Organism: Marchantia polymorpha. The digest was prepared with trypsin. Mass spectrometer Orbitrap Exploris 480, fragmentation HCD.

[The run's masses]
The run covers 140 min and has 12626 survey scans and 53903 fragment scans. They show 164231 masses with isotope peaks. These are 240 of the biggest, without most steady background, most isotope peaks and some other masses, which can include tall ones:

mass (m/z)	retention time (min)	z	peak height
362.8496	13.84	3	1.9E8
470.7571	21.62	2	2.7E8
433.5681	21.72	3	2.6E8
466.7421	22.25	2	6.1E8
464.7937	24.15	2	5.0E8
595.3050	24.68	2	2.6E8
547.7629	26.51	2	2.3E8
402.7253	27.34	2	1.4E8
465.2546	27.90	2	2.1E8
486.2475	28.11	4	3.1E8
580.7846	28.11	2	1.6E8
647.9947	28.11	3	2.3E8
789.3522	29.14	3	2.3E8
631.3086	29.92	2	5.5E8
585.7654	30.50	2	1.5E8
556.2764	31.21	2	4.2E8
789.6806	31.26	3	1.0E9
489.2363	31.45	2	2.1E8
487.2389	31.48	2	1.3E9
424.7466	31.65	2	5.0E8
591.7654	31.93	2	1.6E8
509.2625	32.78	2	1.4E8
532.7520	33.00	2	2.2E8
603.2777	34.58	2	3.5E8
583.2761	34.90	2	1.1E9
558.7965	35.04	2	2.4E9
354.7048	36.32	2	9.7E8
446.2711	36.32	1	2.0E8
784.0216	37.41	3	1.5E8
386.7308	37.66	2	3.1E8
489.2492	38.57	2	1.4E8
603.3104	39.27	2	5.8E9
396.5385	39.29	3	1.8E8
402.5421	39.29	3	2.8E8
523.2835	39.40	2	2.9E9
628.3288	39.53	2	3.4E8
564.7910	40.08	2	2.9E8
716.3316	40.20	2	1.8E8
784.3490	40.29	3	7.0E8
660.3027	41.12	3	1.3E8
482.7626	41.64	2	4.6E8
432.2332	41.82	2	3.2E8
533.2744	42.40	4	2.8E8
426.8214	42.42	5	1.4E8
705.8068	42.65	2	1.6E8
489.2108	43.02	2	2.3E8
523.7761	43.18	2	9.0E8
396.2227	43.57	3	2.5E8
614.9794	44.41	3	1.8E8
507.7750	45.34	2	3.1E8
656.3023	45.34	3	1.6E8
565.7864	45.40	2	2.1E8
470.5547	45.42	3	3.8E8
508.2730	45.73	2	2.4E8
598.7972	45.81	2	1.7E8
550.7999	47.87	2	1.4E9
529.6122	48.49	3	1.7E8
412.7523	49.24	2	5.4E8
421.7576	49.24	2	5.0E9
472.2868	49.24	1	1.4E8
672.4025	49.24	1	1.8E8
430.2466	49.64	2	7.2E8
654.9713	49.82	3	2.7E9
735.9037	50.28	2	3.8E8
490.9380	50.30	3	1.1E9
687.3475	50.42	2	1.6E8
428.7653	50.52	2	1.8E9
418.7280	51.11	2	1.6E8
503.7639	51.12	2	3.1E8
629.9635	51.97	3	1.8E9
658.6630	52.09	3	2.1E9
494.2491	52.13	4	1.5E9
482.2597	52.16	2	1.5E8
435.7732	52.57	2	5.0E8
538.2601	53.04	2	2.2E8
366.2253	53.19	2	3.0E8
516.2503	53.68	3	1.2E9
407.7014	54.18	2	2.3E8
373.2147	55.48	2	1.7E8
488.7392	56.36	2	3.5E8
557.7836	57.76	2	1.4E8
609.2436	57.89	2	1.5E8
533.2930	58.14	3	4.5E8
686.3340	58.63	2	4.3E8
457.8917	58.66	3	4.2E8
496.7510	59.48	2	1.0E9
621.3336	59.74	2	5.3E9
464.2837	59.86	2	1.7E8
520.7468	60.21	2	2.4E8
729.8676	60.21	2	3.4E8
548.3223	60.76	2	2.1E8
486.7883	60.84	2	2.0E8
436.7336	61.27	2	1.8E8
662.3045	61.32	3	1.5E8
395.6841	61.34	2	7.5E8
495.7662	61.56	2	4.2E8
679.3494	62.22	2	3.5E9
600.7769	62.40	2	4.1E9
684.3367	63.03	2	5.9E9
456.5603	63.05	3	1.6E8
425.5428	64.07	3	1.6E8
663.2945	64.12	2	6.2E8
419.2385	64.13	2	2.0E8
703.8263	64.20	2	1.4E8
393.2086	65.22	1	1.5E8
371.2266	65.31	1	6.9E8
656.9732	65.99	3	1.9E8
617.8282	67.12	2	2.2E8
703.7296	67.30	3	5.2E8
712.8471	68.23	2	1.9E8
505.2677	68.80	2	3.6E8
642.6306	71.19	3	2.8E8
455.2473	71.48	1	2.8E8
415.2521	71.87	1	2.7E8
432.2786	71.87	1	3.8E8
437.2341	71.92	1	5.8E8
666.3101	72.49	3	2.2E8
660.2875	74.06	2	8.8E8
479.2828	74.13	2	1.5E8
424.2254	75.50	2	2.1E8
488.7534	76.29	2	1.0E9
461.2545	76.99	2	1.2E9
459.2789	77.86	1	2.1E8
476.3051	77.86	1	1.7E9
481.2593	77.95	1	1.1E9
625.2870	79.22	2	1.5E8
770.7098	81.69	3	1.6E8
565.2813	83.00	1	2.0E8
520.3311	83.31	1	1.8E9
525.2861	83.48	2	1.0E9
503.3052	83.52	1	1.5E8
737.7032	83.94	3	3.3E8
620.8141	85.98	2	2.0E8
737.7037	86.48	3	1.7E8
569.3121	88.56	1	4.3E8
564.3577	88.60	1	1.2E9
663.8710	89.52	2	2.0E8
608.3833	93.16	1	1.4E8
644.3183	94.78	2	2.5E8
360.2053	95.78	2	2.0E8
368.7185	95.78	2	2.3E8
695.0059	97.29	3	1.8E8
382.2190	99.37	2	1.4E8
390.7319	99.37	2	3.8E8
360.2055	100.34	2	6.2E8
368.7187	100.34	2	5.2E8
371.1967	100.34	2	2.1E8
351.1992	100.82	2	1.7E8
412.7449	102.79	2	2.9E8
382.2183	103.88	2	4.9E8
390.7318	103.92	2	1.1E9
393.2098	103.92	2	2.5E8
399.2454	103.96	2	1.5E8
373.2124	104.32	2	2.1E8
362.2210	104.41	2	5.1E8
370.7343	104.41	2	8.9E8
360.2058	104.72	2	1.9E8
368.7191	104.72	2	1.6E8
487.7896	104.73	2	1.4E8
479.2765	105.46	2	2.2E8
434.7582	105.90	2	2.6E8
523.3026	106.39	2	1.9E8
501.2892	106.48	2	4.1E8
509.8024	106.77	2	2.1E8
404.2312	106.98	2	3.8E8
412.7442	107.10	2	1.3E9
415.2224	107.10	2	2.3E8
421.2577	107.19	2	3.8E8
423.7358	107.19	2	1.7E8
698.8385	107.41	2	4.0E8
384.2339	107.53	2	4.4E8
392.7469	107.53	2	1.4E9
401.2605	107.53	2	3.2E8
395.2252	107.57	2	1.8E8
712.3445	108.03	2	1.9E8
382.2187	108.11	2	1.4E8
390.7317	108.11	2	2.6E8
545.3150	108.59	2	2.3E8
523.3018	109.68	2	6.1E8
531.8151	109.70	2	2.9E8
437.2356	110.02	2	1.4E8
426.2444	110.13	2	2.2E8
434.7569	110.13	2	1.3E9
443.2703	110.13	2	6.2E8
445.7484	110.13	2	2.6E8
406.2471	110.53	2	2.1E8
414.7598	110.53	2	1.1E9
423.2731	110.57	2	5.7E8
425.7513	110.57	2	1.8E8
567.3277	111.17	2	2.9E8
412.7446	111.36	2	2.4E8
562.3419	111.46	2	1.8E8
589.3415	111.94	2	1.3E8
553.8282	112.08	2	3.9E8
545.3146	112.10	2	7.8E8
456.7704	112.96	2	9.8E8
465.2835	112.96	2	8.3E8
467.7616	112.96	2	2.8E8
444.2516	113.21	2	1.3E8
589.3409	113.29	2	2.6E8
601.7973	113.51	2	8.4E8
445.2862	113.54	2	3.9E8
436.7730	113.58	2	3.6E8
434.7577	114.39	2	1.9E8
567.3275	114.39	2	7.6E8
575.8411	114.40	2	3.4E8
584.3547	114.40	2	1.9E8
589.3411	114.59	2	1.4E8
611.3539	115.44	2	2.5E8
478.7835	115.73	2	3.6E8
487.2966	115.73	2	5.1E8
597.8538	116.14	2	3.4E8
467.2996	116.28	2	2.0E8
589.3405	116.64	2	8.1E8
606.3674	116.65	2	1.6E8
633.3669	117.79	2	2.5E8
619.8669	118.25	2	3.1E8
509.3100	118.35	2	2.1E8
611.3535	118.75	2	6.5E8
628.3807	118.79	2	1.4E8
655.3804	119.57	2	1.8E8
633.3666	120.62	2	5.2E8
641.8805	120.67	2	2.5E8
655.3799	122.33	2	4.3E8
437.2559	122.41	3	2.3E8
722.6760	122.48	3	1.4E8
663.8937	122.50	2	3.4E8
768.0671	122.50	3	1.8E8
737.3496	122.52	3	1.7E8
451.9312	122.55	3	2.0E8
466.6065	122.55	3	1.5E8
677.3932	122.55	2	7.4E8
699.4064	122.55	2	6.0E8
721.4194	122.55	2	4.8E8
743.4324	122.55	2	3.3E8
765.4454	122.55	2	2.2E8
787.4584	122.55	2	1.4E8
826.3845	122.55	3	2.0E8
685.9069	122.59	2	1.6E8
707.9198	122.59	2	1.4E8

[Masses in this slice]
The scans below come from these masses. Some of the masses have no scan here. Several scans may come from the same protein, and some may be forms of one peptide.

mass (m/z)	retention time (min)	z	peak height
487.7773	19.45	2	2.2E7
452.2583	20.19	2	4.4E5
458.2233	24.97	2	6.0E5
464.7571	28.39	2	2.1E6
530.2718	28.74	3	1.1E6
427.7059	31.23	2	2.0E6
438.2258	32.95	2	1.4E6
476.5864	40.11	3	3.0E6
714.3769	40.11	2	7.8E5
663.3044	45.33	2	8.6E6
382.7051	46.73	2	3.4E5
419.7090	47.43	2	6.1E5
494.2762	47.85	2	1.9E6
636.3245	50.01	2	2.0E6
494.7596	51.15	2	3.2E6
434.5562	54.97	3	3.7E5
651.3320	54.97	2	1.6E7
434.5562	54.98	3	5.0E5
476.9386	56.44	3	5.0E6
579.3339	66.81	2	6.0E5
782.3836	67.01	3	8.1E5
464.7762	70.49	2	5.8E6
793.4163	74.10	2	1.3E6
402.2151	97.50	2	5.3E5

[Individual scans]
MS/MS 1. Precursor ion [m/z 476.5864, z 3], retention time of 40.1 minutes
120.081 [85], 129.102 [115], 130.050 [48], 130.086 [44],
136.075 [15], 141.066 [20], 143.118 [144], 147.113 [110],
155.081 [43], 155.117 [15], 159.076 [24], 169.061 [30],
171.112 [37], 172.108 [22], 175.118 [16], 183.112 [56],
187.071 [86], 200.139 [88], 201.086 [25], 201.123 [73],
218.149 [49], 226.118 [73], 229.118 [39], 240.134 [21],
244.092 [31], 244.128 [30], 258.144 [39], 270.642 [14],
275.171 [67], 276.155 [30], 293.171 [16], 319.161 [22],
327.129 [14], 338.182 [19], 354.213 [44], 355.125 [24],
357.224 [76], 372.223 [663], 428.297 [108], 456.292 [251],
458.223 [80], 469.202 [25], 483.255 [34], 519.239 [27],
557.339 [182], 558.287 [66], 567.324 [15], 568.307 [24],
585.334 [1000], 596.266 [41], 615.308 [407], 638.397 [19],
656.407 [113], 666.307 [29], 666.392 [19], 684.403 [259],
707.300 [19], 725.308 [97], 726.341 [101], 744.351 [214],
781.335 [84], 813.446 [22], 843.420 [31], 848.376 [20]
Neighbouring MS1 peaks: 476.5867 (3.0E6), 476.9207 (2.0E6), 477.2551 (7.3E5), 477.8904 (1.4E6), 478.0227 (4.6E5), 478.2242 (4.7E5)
Best candidate: RISVEVEGGEPGAK - confident, 99%
From: rRNA 2'-O-methyltransferase fibrillarin (AXG93_3256s1430, A0A176VMA2)
Peak annotations:
- 129.102: y1-H2O
- 130.086: y1-NH3
- 147.113: y1
- 155.081: int(PG)
- 159.076: int(EG-CO)
- 169.061: int(EG-H2O)
- 187.071: int(EG)
- 200.139: y2-H2O
- 201.123: y2-NH3
- 218.149: y2
- 226.118: int(PGA)
- 229.118: int(VE)
- 244.092: int(EGG)
- 258.144: y3-NH3
- 270.642: y6-H2O++
- 275.171: y3
- 293.171: b5++
- 354.213: y4-H2O
- 357.224: b3
- 372.223: y4
- 428.297: a4
- 456.292: b4
- 483.255: y5-H2O
- 557.339: a5
- 558.287: y6
- 567.324: b5-H2O
- 568.307: b5-NH3
- 585.334: b5
- 615.308: y7
- 656.407: a6
- 666.392: b6-H2O
- 684.403: b6
- 726.341: y8-H2O
- 744.351: y8
- 813.446: b7
- 843.420: y9

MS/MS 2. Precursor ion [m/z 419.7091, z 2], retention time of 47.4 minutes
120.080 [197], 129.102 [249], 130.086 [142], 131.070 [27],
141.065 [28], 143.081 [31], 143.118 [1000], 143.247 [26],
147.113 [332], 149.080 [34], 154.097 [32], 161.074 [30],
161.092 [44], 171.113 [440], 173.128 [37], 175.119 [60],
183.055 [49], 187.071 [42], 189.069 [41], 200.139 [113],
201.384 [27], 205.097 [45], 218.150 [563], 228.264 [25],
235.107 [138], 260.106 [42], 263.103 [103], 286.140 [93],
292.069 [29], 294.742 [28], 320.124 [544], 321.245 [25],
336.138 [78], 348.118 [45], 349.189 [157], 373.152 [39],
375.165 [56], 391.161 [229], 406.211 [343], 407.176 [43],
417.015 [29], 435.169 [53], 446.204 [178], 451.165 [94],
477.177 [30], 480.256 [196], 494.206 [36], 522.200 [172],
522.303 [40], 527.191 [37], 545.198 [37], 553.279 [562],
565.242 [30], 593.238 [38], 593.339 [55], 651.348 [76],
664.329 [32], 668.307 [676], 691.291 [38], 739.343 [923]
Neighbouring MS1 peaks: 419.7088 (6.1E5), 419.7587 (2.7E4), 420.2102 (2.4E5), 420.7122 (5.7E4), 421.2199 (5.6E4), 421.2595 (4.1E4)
Best candidate: VADFGMAK - confident, 99%
From: Protein kinase domain-containing protein (Mp_7g09760, A0AAF6BXW0)
Peak annotations:
- 120.080: imm F
- 129.102: y1-H2O
- 130.086: y1-NH3
- 143.118: a2
- 147.113: y1
- 161.074: int(GM-CO)
- 171.113: b2
- 187.071: int(AD)
- 189.069: int(GM)
- 200.139: y2-H2O
- 205.097: int(FG)
- 218.150: y2
- 235.107: int(DF-CO)
- 260.106: int(GMA)
- 263.103: int(DF)
- 286.140: b3
- 320.124: int(DFG)
- 336.138: int(FGM)
- 349.189: y3
- 391.161: int(ADFG)
- 406.211: y4
- 407.176: int(FGMA)
- 451.165: int(DFGM)
- 553.279: y5
- 668.307: y6
- 739.343: y7

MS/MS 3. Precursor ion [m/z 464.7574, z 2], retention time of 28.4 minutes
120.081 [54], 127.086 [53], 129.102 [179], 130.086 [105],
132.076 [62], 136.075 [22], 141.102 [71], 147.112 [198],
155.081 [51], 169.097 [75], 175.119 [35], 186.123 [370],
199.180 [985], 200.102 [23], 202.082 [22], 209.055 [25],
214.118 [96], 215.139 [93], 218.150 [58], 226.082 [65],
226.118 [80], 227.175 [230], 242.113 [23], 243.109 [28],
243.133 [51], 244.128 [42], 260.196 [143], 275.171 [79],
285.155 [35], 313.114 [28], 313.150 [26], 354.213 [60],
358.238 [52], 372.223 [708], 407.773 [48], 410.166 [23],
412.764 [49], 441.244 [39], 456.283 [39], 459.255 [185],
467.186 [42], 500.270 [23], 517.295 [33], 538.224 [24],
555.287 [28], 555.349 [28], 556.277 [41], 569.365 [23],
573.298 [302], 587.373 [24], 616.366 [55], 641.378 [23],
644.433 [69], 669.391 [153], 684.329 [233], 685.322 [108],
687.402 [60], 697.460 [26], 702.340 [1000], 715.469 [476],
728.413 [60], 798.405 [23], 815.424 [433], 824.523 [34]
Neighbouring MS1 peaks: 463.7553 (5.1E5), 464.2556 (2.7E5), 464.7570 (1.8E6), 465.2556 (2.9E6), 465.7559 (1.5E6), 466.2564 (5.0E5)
Best candidate: LLENSPGAK - confident, 99%
From: Uncharacterized protein (AXG93_2490s1220, A0A176W788)
Peak annotations:
- 127.086: int(PG-CO)
- 129.102: y1-H2O
- 130.086: y1-NH3
- 147.112: y1
- 155.081: int(PG)
- 199.180: a2
- 202.082: int(NS)
- 215.139: int(LE-CO)
- 218.150: y2
- 226.118: int(PGA)
- 227.175: b2
- 242.113: int(SPG)
- 243.133: int(LE)
- 275.171: y3
- 313.150: int(SPGA)
- 354.213: y4-H2O
- 372.223: y4
- 441.244: y5-H2O
- 459.255: y5
- 555.287: y6-H2O
- 556.277: y6-NH3
- 573.298: y6
- 684.329: y7-H2O
- 702.340: y7
- 815.424: y8

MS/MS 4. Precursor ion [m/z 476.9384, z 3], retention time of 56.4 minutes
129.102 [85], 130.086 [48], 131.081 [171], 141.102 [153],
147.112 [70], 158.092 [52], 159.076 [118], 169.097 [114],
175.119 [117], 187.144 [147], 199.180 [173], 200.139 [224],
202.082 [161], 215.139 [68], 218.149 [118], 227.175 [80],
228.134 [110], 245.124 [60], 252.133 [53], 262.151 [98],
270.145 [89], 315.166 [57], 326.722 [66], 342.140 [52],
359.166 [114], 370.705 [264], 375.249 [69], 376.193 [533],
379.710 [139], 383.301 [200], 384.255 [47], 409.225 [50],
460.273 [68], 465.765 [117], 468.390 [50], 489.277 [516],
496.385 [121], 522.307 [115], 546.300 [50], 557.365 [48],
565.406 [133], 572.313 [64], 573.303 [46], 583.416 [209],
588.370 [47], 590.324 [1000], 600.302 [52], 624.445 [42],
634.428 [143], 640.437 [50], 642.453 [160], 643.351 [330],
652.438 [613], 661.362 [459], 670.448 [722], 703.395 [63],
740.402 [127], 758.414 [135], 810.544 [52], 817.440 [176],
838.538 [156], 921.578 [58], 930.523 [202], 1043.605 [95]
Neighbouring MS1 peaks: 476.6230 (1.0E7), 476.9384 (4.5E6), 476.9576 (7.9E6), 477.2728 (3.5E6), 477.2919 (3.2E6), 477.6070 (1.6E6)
Best candidate: ASNILLNDKLEAK - confident, 99%
From: Protein kinase domain-containing protein (AXG93_3472s1050, A0A176WMV7)
Peak annotations:
- 129.102: y1-H2O
- 130.086: y1-NH3
- 131.081: a2
- 147.112: y1
- 159.076: b2
- 200.139: y2-H2O
- 218.149: y2
- 245.124: a3
- 409.225: y7++
- 460.273: y4
- 465.765: y8++
- 522.307: y9++
- 588.370: y5
- 703.395: y6
- 817.440: y7
- 930.523: y8
- 1043.605: y9

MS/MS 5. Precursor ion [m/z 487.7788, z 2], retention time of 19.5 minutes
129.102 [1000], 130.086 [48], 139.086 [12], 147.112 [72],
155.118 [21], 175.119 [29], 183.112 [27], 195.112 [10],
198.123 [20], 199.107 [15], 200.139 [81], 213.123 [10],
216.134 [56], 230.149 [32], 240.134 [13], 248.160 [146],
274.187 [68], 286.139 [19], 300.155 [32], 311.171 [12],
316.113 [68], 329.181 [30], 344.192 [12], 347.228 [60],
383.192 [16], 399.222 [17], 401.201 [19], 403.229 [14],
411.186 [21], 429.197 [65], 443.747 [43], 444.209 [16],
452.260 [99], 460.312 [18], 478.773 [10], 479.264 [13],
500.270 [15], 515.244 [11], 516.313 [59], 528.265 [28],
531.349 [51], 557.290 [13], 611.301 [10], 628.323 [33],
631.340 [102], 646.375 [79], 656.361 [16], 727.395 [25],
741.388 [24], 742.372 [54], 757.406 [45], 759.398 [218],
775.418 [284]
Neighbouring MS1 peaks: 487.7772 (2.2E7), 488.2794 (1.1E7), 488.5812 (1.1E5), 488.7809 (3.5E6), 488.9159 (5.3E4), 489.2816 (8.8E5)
Best candidate: AKEDALVTK - confident, 99%
From: rRNA 2'-O-methyltransferase fibrillarin (AXG93_3256s1430, A0A176VMA2)
Peak annotations:
- 129.102: y1-H2O
- 130.086: y1-NH3
- 147.112: y1
- 183.112: b2-NH3
- 200.139: b2
- 230.149: y2-H2O
- 248.160: y2
- 300.155: int(DAL)
- 311.171: b3-H2O
- 316.113: int(EDA)
- 329.181: b3
- 347.228: y3
- 399.222: int(DALV)
- 429.197: int(EDAL)
- 443.747: y8-NH3++
- 444.209: b4
- 452.260: y8++
- 460.312: y4
- 478.773: precursor-H2O++
- 479.264: precursor-NH3++
- 515.244: b5
- 531.349: y5
- 611.301: b6-NH3
- 628.323: b6
- 646.375: y6
- 727.395: b7
- 757.406: y7-H2O
- 775.418: y7
Further peaks fit a co-eluting peptide: SKQDLEVR, charge 2, m/z 487.77; its peaks: y1 175.119, b2 216.134, y2 274.187, b3 344.192, y3 403.229, y4 516.313, y5 631.340, y6 759.398

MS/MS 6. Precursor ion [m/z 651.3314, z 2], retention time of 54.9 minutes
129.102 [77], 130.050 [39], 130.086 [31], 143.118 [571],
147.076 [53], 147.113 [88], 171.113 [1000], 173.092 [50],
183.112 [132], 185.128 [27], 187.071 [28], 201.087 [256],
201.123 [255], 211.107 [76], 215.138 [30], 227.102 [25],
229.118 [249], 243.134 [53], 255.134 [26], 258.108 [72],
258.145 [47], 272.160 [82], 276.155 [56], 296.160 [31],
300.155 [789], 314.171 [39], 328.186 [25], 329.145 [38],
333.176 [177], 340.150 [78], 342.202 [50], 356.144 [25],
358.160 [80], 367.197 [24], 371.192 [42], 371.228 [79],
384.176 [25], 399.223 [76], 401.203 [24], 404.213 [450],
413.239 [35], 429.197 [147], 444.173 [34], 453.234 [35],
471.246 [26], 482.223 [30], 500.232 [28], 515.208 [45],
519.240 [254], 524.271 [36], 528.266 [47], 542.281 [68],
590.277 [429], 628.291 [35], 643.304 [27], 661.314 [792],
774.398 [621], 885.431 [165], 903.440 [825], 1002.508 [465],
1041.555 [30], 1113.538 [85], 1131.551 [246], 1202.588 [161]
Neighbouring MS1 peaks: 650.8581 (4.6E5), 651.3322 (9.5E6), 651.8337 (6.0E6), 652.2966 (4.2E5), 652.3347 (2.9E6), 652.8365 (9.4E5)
Best candidate: VAEVELAADAGEK - confident, 99%
From: proline--tRNA ligase (AXG93_4448s1320, A0A176VDQ2)
Peak annotations:
- 129.102: y1-H2O
- 130.086: y1-NH3
- 143.118: a2
- 147.113: y1
- 171.113: b2
- 173.092: int(AE-CO)
- 185.128: int(LA)
- 187.071: int(AD)
- 201.087: int(AE)
- 201.123: int(EV-CO)
- 211.107: int(EV-H2O)
- 215.138: int(EL-CO)
- 229.118: int(EV)
- 243.134: int(EL)
- 258.108: int(AAD)
- 258.145: y2-H2O
- 272.160: a3
- 276.155: y2
- 296.160: int(ELA-H2O)
- 300.155: b3
- 314.171: int(ELA)
- 329.145: int(AADA)
- 333.176: y3
- 340.150: int(EVE-H2O)
- 342.202: int(VEL)
- 358.160: int(EVE)
- 371.192: int(LAAD)
- 371.228: a4
- 399.223: b4
- 404.213: y4
- 413.239: int(VELA)
- 429.197: int(AEVE)
- 471.246: int(EVEL)
- 519.240: y5
- 528.266: b5
- 590.277: y6
- 643.304: y7-H2O
- 661.314: y7
- 774.398: y8
- 885.431: y9-H2O
- 903.440: y9
- 1002.508: y10
- 1113.538: y11-H2O
- 1131.551: y11
- 1202.588: y12

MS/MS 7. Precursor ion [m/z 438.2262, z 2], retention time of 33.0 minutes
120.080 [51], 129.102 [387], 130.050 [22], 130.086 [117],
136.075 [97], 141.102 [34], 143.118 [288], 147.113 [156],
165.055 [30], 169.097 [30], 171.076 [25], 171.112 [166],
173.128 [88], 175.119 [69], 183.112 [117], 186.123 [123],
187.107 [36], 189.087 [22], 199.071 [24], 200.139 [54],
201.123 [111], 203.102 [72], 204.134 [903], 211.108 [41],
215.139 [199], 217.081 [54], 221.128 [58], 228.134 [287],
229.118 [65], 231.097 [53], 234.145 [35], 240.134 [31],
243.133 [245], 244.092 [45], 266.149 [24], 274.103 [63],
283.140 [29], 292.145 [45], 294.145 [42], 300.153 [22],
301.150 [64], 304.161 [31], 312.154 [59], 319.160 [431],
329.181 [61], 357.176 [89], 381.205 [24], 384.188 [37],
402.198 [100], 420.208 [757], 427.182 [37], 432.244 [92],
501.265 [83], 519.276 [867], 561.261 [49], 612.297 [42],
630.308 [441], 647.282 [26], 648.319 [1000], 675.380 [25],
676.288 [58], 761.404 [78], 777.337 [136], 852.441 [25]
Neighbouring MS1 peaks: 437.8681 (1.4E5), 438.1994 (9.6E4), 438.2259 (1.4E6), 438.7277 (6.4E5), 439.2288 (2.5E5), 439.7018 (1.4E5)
Best candidate: GGLEVTDGK - confident, 99%
From: Uncharacterized protein (AXG93_2490s1220, A0A176W788)
Peak annotations:
- 129.102: y1-H2O
- 130.086: y1-NH3
- 143.118: int(GL-CO)
- 147.113: y1
- 171.112: int(GL)
- 173.128: int(VT-CO)
- 183.112: int(VT-H2O)
- 186.123: y2-H2O
- 187.107: y2-NH3
- 189.087: int(TD-CO)
- 199.071: int(TD-H2O)
- 200.139: a3
- 201.123: int(VT)
- 204.134: y2
- 211.108: int(EV-H2O)
- 215.139: int(LE-CO)
- 217.081: int(TD)
- 228.134: b3
- 229.118: int(EV)
- 243.133: int(LE)
- 274.103: int(TDG)
- 300.153: int(GLE)
- 301.150: y3-H2O
- 319.160: y3
- 329.181: a4
- 357.176: b4
- 381.205: y7++
- 402.198: y4-H2O
- 420.208: y4
- 501.265: y5-H2O
- 519.276: y5
- 630.308: y6-H2O
- 648.319: y6
- 761.404: y7

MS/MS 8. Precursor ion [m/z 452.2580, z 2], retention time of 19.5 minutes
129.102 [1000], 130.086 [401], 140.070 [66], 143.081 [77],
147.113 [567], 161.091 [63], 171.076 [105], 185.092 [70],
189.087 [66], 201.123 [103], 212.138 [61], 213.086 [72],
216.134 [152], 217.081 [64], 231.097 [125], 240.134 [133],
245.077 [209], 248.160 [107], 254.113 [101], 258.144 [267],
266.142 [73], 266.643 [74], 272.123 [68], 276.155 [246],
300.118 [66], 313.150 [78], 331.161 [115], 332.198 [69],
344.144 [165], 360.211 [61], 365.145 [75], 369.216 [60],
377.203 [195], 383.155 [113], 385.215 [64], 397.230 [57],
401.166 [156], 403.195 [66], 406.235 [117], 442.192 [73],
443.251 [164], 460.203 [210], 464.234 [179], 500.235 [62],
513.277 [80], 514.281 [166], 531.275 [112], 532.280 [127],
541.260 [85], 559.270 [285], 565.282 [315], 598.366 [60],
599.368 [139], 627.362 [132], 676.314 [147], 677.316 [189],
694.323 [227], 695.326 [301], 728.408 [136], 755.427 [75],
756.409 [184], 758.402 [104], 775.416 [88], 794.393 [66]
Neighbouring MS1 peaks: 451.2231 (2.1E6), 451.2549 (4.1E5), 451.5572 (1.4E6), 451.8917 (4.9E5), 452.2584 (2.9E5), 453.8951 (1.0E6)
Compared with scan 5, this peptide measures about 71.04 Da lighter. The peaks in common include that scan's y1, y2 and y7. Shifted by that mass: scan 5's b3 to 258.144 (b2 here).
Best candidate: KEDALVTK - leaning, 80%
From: rRNA 2'-O-methyltransferase fibrillarin (AXG93_3256s1430, A0A176VMA2), if the peptide is right
Peak annotations:
- 129.102: y1-H2O
- 130.086: y1-NH3
- 147.113: y1
- 240.134: b2-H2O
- 248.160: y2
- 258.144: b2
- 443.251: precursor-H2O++
- 758.402: y7-NH3
- 775.416: y7

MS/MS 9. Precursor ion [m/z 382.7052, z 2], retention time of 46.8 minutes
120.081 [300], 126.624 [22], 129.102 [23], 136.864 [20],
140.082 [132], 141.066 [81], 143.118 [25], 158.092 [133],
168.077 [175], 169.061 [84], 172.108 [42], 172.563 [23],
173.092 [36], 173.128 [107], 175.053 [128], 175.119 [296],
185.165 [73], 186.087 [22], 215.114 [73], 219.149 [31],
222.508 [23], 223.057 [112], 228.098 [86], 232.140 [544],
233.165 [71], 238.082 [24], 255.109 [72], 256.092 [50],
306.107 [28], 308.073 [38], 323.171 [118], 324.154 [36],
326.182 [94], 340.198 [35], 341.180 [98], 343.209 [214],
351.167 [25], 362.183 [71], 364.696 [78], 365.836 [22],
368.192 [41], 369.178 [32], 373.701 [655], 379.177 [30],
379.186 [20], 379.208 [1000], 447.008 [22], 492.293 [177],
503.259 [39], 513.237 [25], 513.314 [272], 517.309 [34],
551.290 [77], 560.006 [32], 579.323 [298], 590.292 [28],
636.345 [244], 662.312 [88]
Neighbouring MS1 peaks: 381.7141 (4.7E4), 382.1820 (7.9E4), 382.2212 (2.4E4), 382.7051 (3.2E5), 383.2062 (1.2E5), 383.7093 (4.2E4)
Best candidate: QGSLFGR - confident, 99%
From: Uncharacterized protein (Mp_4g05140, A0AAF6B6J3)
Peak annotations:
- 120.081: imm F
- 158.092: a2
- 168.077: b2-H2O
- 169.061: b2-NH3
- 175.119: y1
- 186.087: b2
- 215.114: y2-NH3
- 232.140: y2
- 255.109: b3-H2O
- 256.092: b3-NH3
- 362.183: y3-NH3
- 368.192: b4-H2O
- 369.178: b4-NH3
- 373.701: precursor-H2O++
- 379.208: y3
- 492.293: y4
- 579.323: y5
- 590.292: b6
- 636.345: y6

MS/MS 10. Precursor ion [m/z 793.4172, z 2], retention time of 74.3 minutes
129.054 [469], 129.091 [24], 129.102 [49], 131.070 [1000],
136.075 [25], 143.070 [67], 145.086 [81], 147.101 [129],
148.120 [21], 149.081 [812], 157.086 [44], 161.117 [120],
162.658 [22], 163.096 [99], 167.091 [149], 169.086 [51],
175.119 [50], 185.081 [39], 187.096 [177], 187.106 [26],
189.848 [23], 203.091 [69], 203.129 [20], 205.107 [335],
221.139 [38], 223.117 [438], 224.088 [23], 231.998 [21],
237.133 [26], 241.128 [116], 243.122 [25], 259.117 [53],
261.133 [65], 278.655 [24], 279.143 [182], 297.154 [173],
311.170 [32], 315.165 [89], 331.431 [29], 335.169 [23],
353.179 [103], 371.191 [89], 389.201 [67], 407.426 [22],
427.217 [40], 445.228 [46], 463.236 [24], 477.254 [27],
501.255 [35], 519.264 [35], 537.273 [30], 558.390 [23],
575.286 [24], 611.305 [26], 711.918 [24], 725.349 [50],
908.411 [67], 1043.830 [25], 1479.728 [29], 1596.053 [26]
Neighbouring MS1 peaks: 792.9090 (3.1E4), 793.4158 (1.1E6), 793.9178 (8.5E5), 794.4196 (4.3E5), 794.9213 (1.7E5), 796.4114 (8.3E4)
Best candidate: unidentified

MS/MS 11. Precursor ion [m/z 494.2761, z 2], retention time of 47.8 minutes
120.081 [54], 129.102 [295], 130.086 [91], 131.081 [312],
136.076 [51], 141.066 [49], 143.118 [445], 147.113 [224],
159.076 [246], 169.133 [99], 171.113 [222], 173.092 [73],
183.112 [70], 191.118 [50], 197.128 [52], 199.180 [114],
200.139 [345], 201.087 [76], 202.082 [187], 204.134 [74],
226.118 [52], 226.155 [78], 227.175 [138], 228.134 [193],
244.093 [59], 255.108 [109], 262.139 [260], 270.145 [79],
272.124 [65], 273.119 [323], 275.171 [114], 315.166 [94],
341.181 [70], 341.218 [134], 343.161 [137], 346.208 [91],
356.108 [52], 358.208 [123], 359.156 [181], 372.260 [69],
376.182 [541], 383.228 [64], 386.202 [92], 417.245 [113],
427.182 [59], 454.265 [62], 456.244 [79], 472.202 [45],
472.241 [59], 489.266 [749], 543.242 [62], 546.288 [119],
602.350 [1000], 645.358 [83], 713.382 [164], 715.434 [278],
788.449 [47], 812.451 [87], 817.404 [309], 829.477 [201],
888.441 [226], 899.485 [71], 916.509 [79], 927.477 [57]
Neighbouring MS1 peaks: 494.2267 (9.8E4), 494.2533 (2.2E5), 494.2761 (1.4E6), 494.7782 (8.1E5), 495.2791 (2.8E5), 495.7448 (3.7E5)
Compared with scan 4, the neutral mass is about 441.26 Da lighter. Recurring here: that scan's b2 and y1. Moved by the same mass: that scan's y6 to 262.139 (y2 here), y7 to 376.182 (y3 here), y8 to 489.266 (y4 here), y9 to 602.350 (y5 here).
Best candidate: ASNILLNDK - confident, 99%
From: Protein kinase domain-containing protein (AXG93_3472s1050, A0A176WMV7)
Peak annotations:
- 129.102: y1-H2O
- 130.086: y1-NH3
- 131.081: a2
- 141.066: b2-H2O
- 147.113: y1
- 159.076: b2
- 199.180: int(IL-CO)
- 200.139: int(NI-CO)
- 202.082: int(SN)
- 227.175: int(IL)
- 228.134: int(NI)
- 255.108: b3-H2O
- 262.139: y2
- 273.119: b3
- 315.166: int(SNI)
- 341.218: int(NIL)
- 343.161: int(LND)
- 358.208: a4
- 359.156: y3-NH3
- 376.182: y3
- 386.202: b4
- 456.244: int(LLND)
- 472.241: y4-NH3
- 489.266: y4
- 602.350: y5
- 715.434: y6
- 812.451: y7-NH3
- 829.477: y7
- 899.485: y8-NH3
- 916.509: y8

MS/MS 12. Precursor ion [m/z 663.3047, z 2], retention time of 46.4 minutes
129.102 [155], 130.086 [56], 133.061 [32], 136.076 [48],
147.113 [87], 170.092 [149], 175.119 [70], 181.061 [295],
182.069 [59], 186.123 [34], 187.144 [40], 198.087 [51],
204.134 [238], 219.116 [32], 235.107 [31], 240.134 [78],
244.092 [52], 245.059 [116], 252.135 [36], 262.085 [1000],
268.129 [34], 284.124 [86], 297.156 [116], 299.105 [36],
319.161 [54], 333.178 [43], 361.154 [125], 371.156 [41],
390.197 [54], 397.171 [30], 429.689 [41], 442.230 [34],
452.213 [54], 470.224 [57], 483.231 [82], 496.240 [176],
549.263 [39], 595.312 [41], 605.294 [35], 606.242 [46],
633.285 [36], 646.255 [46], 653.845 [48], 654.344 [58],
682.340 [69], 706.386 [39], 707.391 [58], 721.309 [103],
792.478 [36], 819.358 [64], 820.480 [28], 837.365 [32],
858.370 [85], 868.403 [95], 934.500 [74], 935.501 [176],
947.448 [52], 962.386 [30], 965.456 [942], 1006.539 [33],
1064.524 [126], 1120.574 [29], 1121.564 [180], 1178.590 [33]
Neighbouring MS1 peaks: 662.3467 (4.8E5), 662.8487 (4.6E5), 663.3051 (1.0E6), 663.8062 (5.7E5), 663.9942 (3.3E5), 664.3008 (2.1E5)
Best candidate: NM[Oxidation]VPGESVYGEK - fairly confident, 95%
From: rRNA 2'-O-methyltransferase fibrillarin (AXG93_3256s1430, A0A176VMA2)
Peak annotations:
- 129.102: y1-H2O
- 130.086: y1-NH3
- 136.076: imm Y
- 147.113: y1
- 198.087: b2-CH4SO
- 245.059: b2-NH3
- 262.085: b2
- 284.124: int(PGE)
- 297.156: b3-CH4SO
- 333.178: y3
- 361.154: b3
- 371.156: int(PGES)
- 470.224: int(PGESV)
- 483.231: y9++
- 496.240: y4
- 595.312: y5
- 633.285: int(PGESVY)
- 682.340: y6
- 868.403: y8
- 947.448: y9-H2O
- 965.456: y9
- 1064.524: y10
Further peaks fit a co-eluting peptide: RTAITYIDADGK, charge 2, m/z 662.35; its peaks: y2 204.134, y3 319.161, y4 390.197, b6 706.386, b8 934.500

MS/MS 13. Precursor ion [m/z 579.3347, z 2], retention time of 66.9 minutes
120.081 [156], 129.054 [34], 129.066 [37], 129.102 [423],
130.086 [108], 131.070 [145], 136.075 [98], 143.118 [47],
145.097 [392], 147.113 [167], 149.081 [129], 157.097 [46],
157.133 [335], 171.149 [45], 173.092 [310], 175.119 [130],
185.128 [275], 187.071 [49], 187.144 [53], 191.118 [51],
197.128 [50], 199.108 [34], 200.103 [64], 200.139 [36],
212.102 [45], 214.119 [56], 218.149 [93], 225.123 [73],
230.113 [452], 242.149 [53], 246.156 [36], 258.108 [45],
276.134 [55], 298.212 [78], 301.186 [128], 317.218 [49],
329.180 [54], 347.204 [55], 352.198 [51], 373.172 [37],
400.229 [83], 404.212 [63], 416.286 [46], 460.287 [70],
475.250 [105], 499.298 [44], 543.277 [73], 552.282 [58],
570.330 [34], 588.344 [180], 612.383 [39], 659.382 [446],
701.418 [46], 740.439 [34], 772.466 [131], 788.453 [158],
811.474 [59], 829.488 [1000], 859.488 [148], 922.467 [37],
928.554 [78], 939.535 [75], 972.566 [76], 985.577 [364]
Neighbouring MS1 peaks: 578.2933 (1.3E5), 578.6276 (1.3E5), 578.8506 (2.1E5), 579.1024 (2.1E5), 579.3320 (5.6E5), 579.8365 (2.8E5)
Best candidate: TAGVGLAQLTAR - confident, 99%
From: Uncharacterized protein (AXG93_2490s1220, A0A176W788)
Peak annotations:
- 129.066: int(AG)
- 129.102: int(GV-CO)
- 145.097: a2
- 157.097: int(GV)
- 157.133: int(LA-CO)
- 173.092: b2
- 175.119: y1
- 185.128: int(LA)
- 200.103: int(AQ)
- 212.102: b3-H2O
- 214.119: int(GVG)
- 230.113: b3
- 242.149: int(QL)
- 246.156: y2
- 301.186: a4
- 329.180: b4
- 347.204: y3
- 460.287: y4
- 588.344: y5
- 659.382: y6
- 772.466: y7
- 829.488: y8
- 928.554: y9
- 985.577: y10

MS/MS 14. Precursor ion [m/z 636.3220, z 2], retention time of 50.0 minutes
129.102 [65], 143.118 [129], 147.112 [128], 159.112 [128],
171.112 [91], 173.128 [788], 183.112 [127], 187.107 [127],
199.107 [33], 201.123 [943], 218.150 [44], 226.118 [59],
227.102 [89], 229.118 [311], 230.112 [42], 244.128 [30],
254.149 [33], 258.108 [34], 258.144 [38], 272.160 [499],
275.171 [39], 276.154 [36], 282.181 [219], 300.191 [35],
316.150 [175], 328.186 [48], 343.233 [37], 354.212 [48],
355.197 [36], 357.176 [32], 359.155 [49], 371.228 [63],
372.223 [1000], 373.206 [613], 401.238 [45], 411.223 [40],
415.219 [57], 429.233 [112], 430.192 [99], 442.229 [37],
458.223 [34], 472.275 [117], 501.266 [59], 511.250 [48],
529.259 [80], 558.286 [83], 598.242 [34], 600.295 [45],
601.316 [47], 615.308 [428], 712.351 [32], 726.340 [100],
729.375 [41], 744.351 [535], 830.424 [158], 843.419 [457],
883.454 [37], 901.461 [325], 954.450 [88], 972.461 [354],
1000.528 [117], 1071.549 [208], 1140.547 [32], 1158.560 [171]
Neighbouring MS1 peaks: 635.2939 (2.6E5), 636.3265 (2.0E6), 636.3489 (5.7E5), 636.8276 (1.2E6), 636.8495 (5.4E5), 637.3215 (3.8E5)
Compared with scan 1, the neutral mass is about 156.11 Da lighter. Shared peaks include that scan's y1, y2, y3, y4, y6, y7, y8 and y9. Shifted by that mass: scan 1's b4 to 300.191 (b3 here), b5 to 429.233 (b4 here).
Best candidate: ISVEVEGGEPGAK - fairly confident, 90%
From: rRNA 2'-O-methyltransferase fibrillarin (AXG93_3256s1430, A0A176VMA2)
Peak annotations:
- 129.102: y1-H2O
- 147.112: y1
- 159.112: int(SV-CO)
- 173.128: a2
- 183.112: b2-H2O
- 187.107: int(SV)
- 199.107: int(EP-CO)
- 201.123: b2
- 218.150: y2
- 226.118: int(PGA)
- 227.102: int(EP)
- 229.118: int(VE)
- 258.144: y3-NH3
- 275.171: y3
- 282.181: b3-H2O
- 300.191: b3
- 316.150: int(SVE)
- 328.186: int(VEV)
- 354.212: y4-H2O
- 355.197: y4-NH3
- 372.223: y4
- 401.238: a4
- 411.223: b4-H2O
- 415.219: int(SVEV)
- 429.233: b4
- 501.266: y5
- 558.286: y6
- 615.308: y7
- 726.340: y8-H2O
- 744.351: y8
- 843.419: y9
- 954.450: y10-H2O
- 972.461: y10
- 1140.547: y12-H2O
- 1158.560: y12
Further peaks fit a co-eluting peptide: SLAVATQEVPEK, charge 2, m/z 636.35; its peaks: b3 272.160, y2 276.154, b4 371.228, y3 373.206, y4 472.275, y5 601.316, y6 729.375, y7 830.424, y8 901.461, y9 1000.528

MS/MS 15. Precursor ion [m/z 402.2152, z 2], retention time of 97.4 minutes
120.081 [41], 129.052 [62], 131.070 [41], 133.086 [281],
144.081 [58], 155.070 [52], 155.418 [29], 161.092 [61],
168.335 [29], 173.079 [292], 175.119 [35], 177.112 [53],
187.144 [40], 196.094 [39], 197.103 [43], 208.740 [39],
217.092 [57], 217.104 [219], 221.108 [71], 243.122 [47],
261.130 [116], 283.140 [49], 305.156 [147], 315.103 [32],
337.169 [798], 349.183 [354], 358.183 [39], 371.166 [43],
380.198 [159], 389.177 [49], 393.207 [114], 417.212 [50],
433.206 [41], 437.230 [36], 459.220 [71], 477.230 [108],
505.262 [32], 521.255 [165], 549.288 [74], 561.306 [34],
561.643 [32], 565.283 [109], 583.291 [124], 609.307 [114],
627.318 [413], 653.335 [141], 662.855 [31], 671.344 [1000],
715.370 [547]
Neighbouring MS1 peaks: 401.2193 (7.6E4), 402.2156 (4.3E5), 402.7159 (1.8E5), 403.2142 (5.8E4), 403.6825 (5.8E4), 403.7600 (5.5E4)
Best candidate: unassigned

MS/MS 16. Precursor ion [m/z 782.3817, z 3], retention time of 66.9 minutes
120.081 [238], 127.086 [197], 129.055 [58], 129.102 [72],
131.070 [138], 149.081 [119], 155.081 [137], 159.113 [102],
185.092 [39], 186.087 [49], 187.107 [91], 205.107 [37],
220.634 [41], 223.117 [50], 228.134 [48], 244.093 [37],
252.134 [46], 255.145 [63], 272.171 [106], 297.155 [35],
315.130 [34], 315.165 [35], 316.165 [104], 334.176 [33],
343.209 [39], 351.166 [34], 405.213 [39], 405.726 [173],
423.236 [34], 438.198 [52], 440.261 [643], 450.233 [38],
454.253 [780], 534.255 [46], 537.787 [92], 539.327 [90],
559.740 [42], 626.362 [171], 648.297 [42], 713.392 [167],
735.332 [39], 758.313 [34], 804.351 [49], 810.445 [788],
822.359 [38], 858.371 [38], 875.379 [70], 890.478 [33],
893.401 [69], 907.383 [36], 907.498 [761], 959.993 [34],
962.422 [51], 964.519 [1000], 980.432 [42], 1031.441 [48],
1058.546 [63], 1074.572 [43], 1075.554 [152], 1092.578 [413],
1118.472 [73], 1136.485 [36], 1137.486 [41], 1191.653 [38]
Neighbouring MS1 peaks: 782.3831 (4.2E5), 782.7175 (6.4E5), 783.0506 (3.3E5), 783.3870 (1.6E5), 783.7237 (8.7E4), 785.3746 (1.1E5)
Best candidate: VSFAENSSASSSVQGPPSSVPAPR - confident, 99%
From: Uncharacterized protein (Mp_4g05140, A0AAF6B6J3)
Peak annotations:
- 120.081: imm F
- 127.086: int(GP-CO)
- 155.081: int(GP)
- 159.113: a2
- 185.092: int(PS)
- 186.087: int(QG)
- 187.107: b2
- 220.634: y4++
- 228.134: int(VQ)
- 244.093: int(EN)
- 252.134: int(GPP)
- 255.145: y2-NH3
- 272.171: y2
- 297.155: int(SVQ-H2O)
- 315.130: int(AEN)
- 315.165: int(SVQ)
- 316.165: b3-H2O
- 334.176: b3
- 343.209: y3
- 405.213: b4
- 405.726: y8++
- 423.236: y4-NH3
- 440.261: y4
- 454.253: y9++
- 534.255: b5
- 537.787: y11-H2O++
- 539.327: y5
- 626.362: y6
- 648.297: b6
- 713.392: y7
- 735.332: b7
- 804.351: b8-H2O
- 810.445: y8
- 822.359: b8
- 890.478: y9-NH3
- 893.401: b9
- 907.498: y9
- 962.422: b10-H2O
- 964.519: y10
- 980.432: b10
- 1074.572: y11-H2O
- 1075.554: y11-NH3
- 1092.578: y11
- 1136.485: b12-H2O
- 1137.486: b12-H2O M+1
- 1191.653: y12

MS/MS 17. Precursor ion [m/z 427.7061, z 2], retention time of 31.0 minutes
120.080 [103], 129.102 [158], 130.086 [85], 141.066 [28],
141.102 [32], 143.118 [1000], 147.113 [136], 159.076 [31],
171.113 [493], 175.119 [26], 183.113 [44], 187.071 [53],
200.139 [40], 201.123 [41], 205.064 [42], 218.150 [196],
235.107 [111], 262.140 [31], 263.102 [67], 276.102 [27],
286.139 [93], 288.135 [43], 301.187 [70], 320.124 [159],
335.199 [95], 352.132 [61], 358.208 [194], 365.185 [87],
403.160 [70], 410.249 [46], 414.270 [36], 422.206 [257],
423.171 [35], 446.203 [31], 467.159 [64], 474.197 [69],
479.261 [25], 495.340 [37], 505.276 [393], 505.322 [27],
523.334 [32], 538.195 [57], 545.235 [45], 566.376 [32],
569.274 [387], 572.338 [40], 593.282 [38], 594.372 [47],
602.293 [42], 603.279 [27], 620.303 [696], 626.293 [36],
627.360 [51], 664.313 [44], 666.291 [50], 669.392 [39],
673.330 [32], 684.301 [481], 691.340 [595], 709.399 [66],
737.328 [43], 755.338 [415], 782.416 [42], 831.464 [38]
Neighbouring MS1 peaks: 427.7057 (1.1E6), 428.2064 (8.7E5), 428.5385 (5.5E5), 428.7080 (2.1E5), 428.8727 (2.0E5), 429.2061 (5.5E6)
Against scan 2, this peptide measures about 15.99 Da heavier. Recurring here: that scan's b2, b3, y1 and y2. Moved by the same mass: that scan's y3 to 365.185, y4 to 422.206, y5 to 569.274, y6 to 684.301, y7 to 755.338.
Best candidate: VADFGM[Oxidation]AK - confident, 99%
From: Protein kinase domain-containing protein (Mp_7g09760, A0AAF6BXW0)
Peak annotations:
- 120.080: imm F
- 129.102: y1-H2O
- 130.086: y1-NH3
- 143.118: a2
- 147.113: y1
- 159.076: int(AD-CO)
- 171.113: b2
- 187.071: int(AD)
- 200.139: y2-H2O
- 201.123: y2-NH3
- 205.064: int(GM[Oxidation])
- 218.150: y2
- 235.107: int(DF-CO)
- 263.102: int(DF)
- 276.102: int(GM[Oxidation]A)
- 286.139: b3
- 301.187: y3-CH4SO
- 320.124: int(DFG)
- 352.132: int(FGM[Oxidation])
- 358.208: y4-CH4SO
- 365.185: y3
- 422.206: y4
- 423.171: int(FGM[Oxidation]A)
- 467.159: int(DFGM[Oxidation])
- 505.276: y5-CH4SO
- 569.274: y5
- 620.303: y6-CH4SO
- 666.291: y6-H2O
- 684.301: y6
- 691.340: y7-CH4SO
- 737.328: y7-H2O
- 755.338: y7

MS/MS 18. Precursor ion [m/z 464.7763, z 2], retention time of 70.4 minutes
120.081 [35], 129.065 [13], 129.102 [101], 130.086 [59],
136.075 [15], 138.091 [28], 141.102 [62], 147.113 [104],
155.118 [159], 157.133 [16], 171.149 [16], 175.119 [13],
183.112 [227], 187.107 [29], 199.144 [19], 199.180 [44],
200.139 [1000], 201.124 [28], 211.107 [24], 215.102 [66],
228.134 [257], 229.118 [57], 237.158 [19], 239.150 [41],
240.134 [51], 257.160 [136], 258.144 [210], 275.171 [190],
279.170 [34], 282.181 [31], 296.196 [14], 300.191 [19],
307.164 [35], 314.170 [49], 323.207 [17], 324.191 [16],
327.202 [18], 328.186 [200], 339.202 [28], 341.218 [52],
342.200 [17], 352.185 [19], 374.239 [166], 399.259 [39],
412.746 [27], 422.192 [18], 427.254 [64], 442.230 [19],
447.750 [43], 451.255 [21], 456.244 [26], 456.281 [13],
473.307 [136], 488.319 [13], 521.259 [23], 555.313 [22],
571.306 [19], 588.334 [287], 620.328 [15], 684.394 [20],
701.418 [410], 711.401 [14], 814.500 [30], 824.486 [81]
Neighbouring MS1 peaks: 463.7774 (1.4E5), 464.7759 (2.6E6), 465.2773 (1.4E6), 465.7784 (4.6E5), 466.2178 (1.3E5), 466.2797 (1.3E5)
Best candidate: NLLDVVQK - confident, 99%
From: proline--tRNA ligase (AXG93_4448s1320, A0A176VDQ2)
Peak annotations:
- 129.102: y1-H2O
- 130.086: y1-NH3
- 147.113: y1
- 171.149: int(VV-CO)
- 187.107: int(DV-CO)
- 199.144: int(VV)
- 200.139: a2
- 201.124: int(LD-CO)
- 211.107: b2-NH3
- 215.102: int(DV)
- 228.134: b2
- 229.118: int(LD)
- 237.158: y4++
- 257.160: y2-H2O
- 258.144: y2-NH3
- 275.171: y2
- 314.170: int(DVV)
- 323.207: b3-H2O
- 324.191: b3-NH3
- 327.202: int(VVQ)
- 328.186: int(LDV)
- 341.218: b3
- 342.200: int(LLD)
- 374.239: y3
- 427.254: int(LDVV)
- 442.230: int(DVVQ)
- 456.244: b4
- 456.281: y4-NH3
- 473.307: y4
- 555.313: b5
- 571.306: y5-NH3
- 588.334: y5
- 684.394: y6-NH3
- 701.418: y6
- 814.500: y7

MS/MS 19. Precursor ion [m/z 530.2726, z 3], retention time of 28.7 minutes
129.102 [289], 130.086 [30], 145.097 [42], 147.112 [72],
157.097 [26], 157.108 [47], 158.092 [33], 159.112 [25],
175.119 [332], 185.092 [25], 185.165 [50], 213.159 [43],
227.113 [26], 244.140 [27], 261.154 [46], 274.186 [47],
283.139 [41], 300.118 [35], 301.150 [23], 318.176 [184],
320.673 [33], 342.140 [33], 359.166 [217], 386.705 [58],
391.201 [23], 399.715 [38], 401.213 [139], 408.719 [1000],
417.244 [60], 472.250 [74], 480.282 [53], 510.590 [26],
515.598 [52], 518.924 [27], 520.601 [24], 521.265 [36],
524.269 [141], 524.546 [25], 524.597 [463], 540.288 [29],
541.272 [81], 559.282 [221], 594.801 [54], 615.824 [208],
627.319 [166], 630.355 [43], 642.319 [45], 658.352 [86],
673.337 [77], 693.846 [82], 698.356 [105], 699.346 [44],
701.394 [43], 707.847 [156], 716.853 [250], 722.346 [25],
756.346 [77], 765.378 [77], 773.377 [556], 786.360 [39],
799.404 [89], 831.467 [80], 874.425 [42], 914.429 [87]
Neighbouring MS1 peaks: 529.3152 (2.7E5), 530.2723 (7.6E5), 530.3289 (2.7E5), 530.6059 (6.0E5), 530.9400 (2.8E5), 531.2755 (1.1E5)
Best candidate: RSDISVDTASRPER - confident, 99%
From: Uncharacterized protein (Mp_4g05140, A0AAF6B6J3)
Peak annotations:
- 157.108: y1-H2O
- 158.092: y1-NH3
- 175.119: y1
- 227.113: b2-NH3
- 244.140: b2
- 320.673: b6-H2O++
- 342.140: b3-NH3
- 359.166: b3
- 399.715: y7-H2O++
- 401.213: y3
- 408.719: y7++
- 472.250: b4
- 524.269: precursor-H2O+++
- 524.597: precursor-NH3+++
- 540.288: y4-NH3
- 541.272: b5-H2O
- 559.282: b5
- 594.801: b11++
- 615.824: y11++
- 627.319: y5-NH3
- 630.355: a6
- 658.352: b6
- 673.337: y12++
- 698.356: y6-NH3
- 707.847: b13++
- 716.853: y13++
- 756.346: b7-NH3
- 773.377: b7
- 799.404: y7-NH3
- 874.425: b8
- 914.429: y8-NH3

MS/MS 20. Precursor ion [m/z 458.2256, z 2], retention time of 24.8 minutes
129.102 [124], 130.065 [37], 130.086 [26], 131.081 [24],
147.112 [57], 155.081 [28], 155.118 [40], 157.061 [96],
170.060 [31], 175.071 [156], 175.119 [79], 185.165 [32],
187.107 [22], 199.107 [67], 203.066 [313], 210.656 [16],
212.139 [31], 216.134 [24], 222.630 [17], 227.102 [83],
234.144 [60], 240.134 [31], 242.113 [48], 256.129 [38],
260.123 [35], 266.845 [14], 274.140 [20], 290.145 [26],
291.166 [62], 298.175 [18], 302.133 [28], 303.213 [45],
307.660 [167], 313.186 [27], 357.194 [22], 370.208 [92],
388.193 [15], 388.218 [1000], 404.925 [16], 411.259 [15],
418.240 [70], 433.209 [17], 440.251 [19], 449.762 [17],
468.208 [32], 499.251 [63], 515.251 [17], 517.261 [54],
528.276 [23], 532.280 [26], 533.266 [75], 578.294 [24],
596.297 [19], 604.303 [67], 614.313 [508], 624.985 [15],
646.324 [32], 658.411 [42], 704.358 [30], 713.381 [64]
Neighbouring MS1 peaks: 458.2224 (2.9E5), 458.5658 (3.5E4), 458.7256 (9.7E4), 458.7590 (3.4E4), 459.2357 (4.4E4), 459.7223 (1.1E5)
Best candidate: SDVPEPGSK - confident, 99%
From: Uncharacterized protein (AXG93_2490s1220, A0A176W788)
Peak annotations:
- 129.102: y1-H2O
- 130.086: y1-NH3
- 147.112: y1
- 155.081: int(PG)
- 175.071: a2
- 199.107: int(PE-CO)
- 203.066: b2
- 216.134: y2-H2O
- 227.102: int(PE)
- 234.144: y2
- 242.113: int(PGS)
- 274.140: a3
- 291.166: y3
- 302.133: b3
- 307.660: y6++
- 357.194: y7++
- 370.208: y4-H2O
- 388.218: y4
- 468.208: int(PEPGS)
- 499.251: y5-H2O
- 517.261: y5
- 596.297: y6-H2O
- 614.313: y6
- 713.381: y7

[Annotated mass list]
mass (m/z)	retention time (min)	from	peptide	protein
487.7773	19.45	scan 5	AKEDALVTK	rRNA 2'-O-methyltransferase fibrillarin (A0A176VMA2)
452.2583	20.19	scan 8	KEDALVTK (uncertain)	rRNA 2'-O-methyltransferase fibrillarin (A0A176VMA2), if the peptide is right
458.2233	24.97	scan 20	SDVPEPGSK	Uncharacterized protein (A0A176W788)
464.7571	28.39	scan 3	LLENSPGAK	Uncharacterized protein (A0A176W788)
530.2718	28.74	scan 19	RSDISVDTASRPER	Uncharacterized protein (A0AAF6B6J3)
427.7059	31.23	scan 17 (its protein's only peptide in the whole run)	VADFGM[Oxidation]AK	Protein kinase domain-containing protein (A0AAF6BXW0) (rests on one peptide)
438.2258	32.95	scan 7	GGLEVTDGK	Uncharacterized protein (A0A176W788)
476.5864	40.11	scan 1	RISVEVEGGEPGAK	rRNA 2'-O-methyltransferase fibrillarin (A0A176VMA2)
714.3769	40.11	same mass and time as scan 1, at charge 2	RISVEVEGGEPGAK	rRNA 2'-O-methyltransferase fibrillarin (A0A176VMA2)
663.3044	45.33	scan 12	NM[Oxidation]VPGESVYGEK	rRNA 2'-O-methyltransferase fibrillarin (A0A176VMA2)
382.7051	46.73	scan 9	QGSLFGR	Uncharacterized protein (A0AAF6B6J3)
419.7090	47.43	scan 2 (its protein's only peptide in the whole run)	VADFGMAK	Protein kinase domain-containing protein (A0AAF6BXW0) (rests on one peptide)
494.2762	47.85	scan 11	ASNILLNDK	Protein kinase domain-containing protein (A0A176WMV7)
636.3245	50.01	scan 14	ISVEVEGGEPGAK	rRNA 2'-O-methyltransferase fibrillarin (A0A176VMA2)
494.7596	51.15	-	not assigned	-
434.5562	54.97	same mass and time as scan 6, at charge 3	VAEVELAADAGEK	proline--tRNA ligase (A0A176VDQ2)
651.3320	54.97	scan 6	VAEVELAADAGEK	proline--tRNA ligase (A0A176VDQ2)
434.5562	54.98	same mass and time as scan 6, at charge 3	VAEVELAADAGEK	proline--tRNA ligase (A0A176VDQ2)
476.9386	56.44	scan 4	ASNILLNDKLEAK	Protein kinase domain-containing protein (A0A176WMV7)
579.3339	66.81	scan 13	TAGVGLAQLTAR	Uncharacterized protein (A0A176W788)
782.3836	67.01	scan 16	VSFAENSSASSSVQGPPSSVPAPR	Uncharacterized protein (A0AAF6B6J3)
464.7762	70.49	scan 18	NLLDVVQK	proline--tRNA ligase (A0A176VDQ2)
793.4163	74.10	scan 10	not assigned	-
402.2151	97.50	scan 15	not assigned	-

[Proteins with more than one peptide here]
- Scans 1, 5, 12 and 14: 4 peptides of rRNA 2'-O-methyltransferase fibrillarin (AXG93_3256s1430, A0A176VMA2). These scans cover residues 86-120 of its 312 residues. Scan 8 may belong here too.
- Scans 3, 7, 13 and 20: 4 peptides of Uncharacterized protein (AXG93_2490s1220, A0A176W788). These scans cover residues 309-317, 341-349, 601-612 and 632-640 of its 652 residues.
- Scans 4 and 11: 2 peptides of Protein kinase domain-containing protein (AXG93_3472s1050, A0A176WMV7). These scans cover residues 705-717 of its 913 residues.
- Scans 6 and 18: 2 peptides of proline--tRNA ligase (AXG93_4448s1320, A0A176VDQ2). These scans cover residues 8-20 and 439-446 of its 540 residues.
- Scans 9, 16 and 19: 3 peptides of Uncharacterized protein (Mp_4g05140, A0AAF6B6J3). These scans cover residues 6-12, 19-32 and 1382-1405 of its 1420 residues.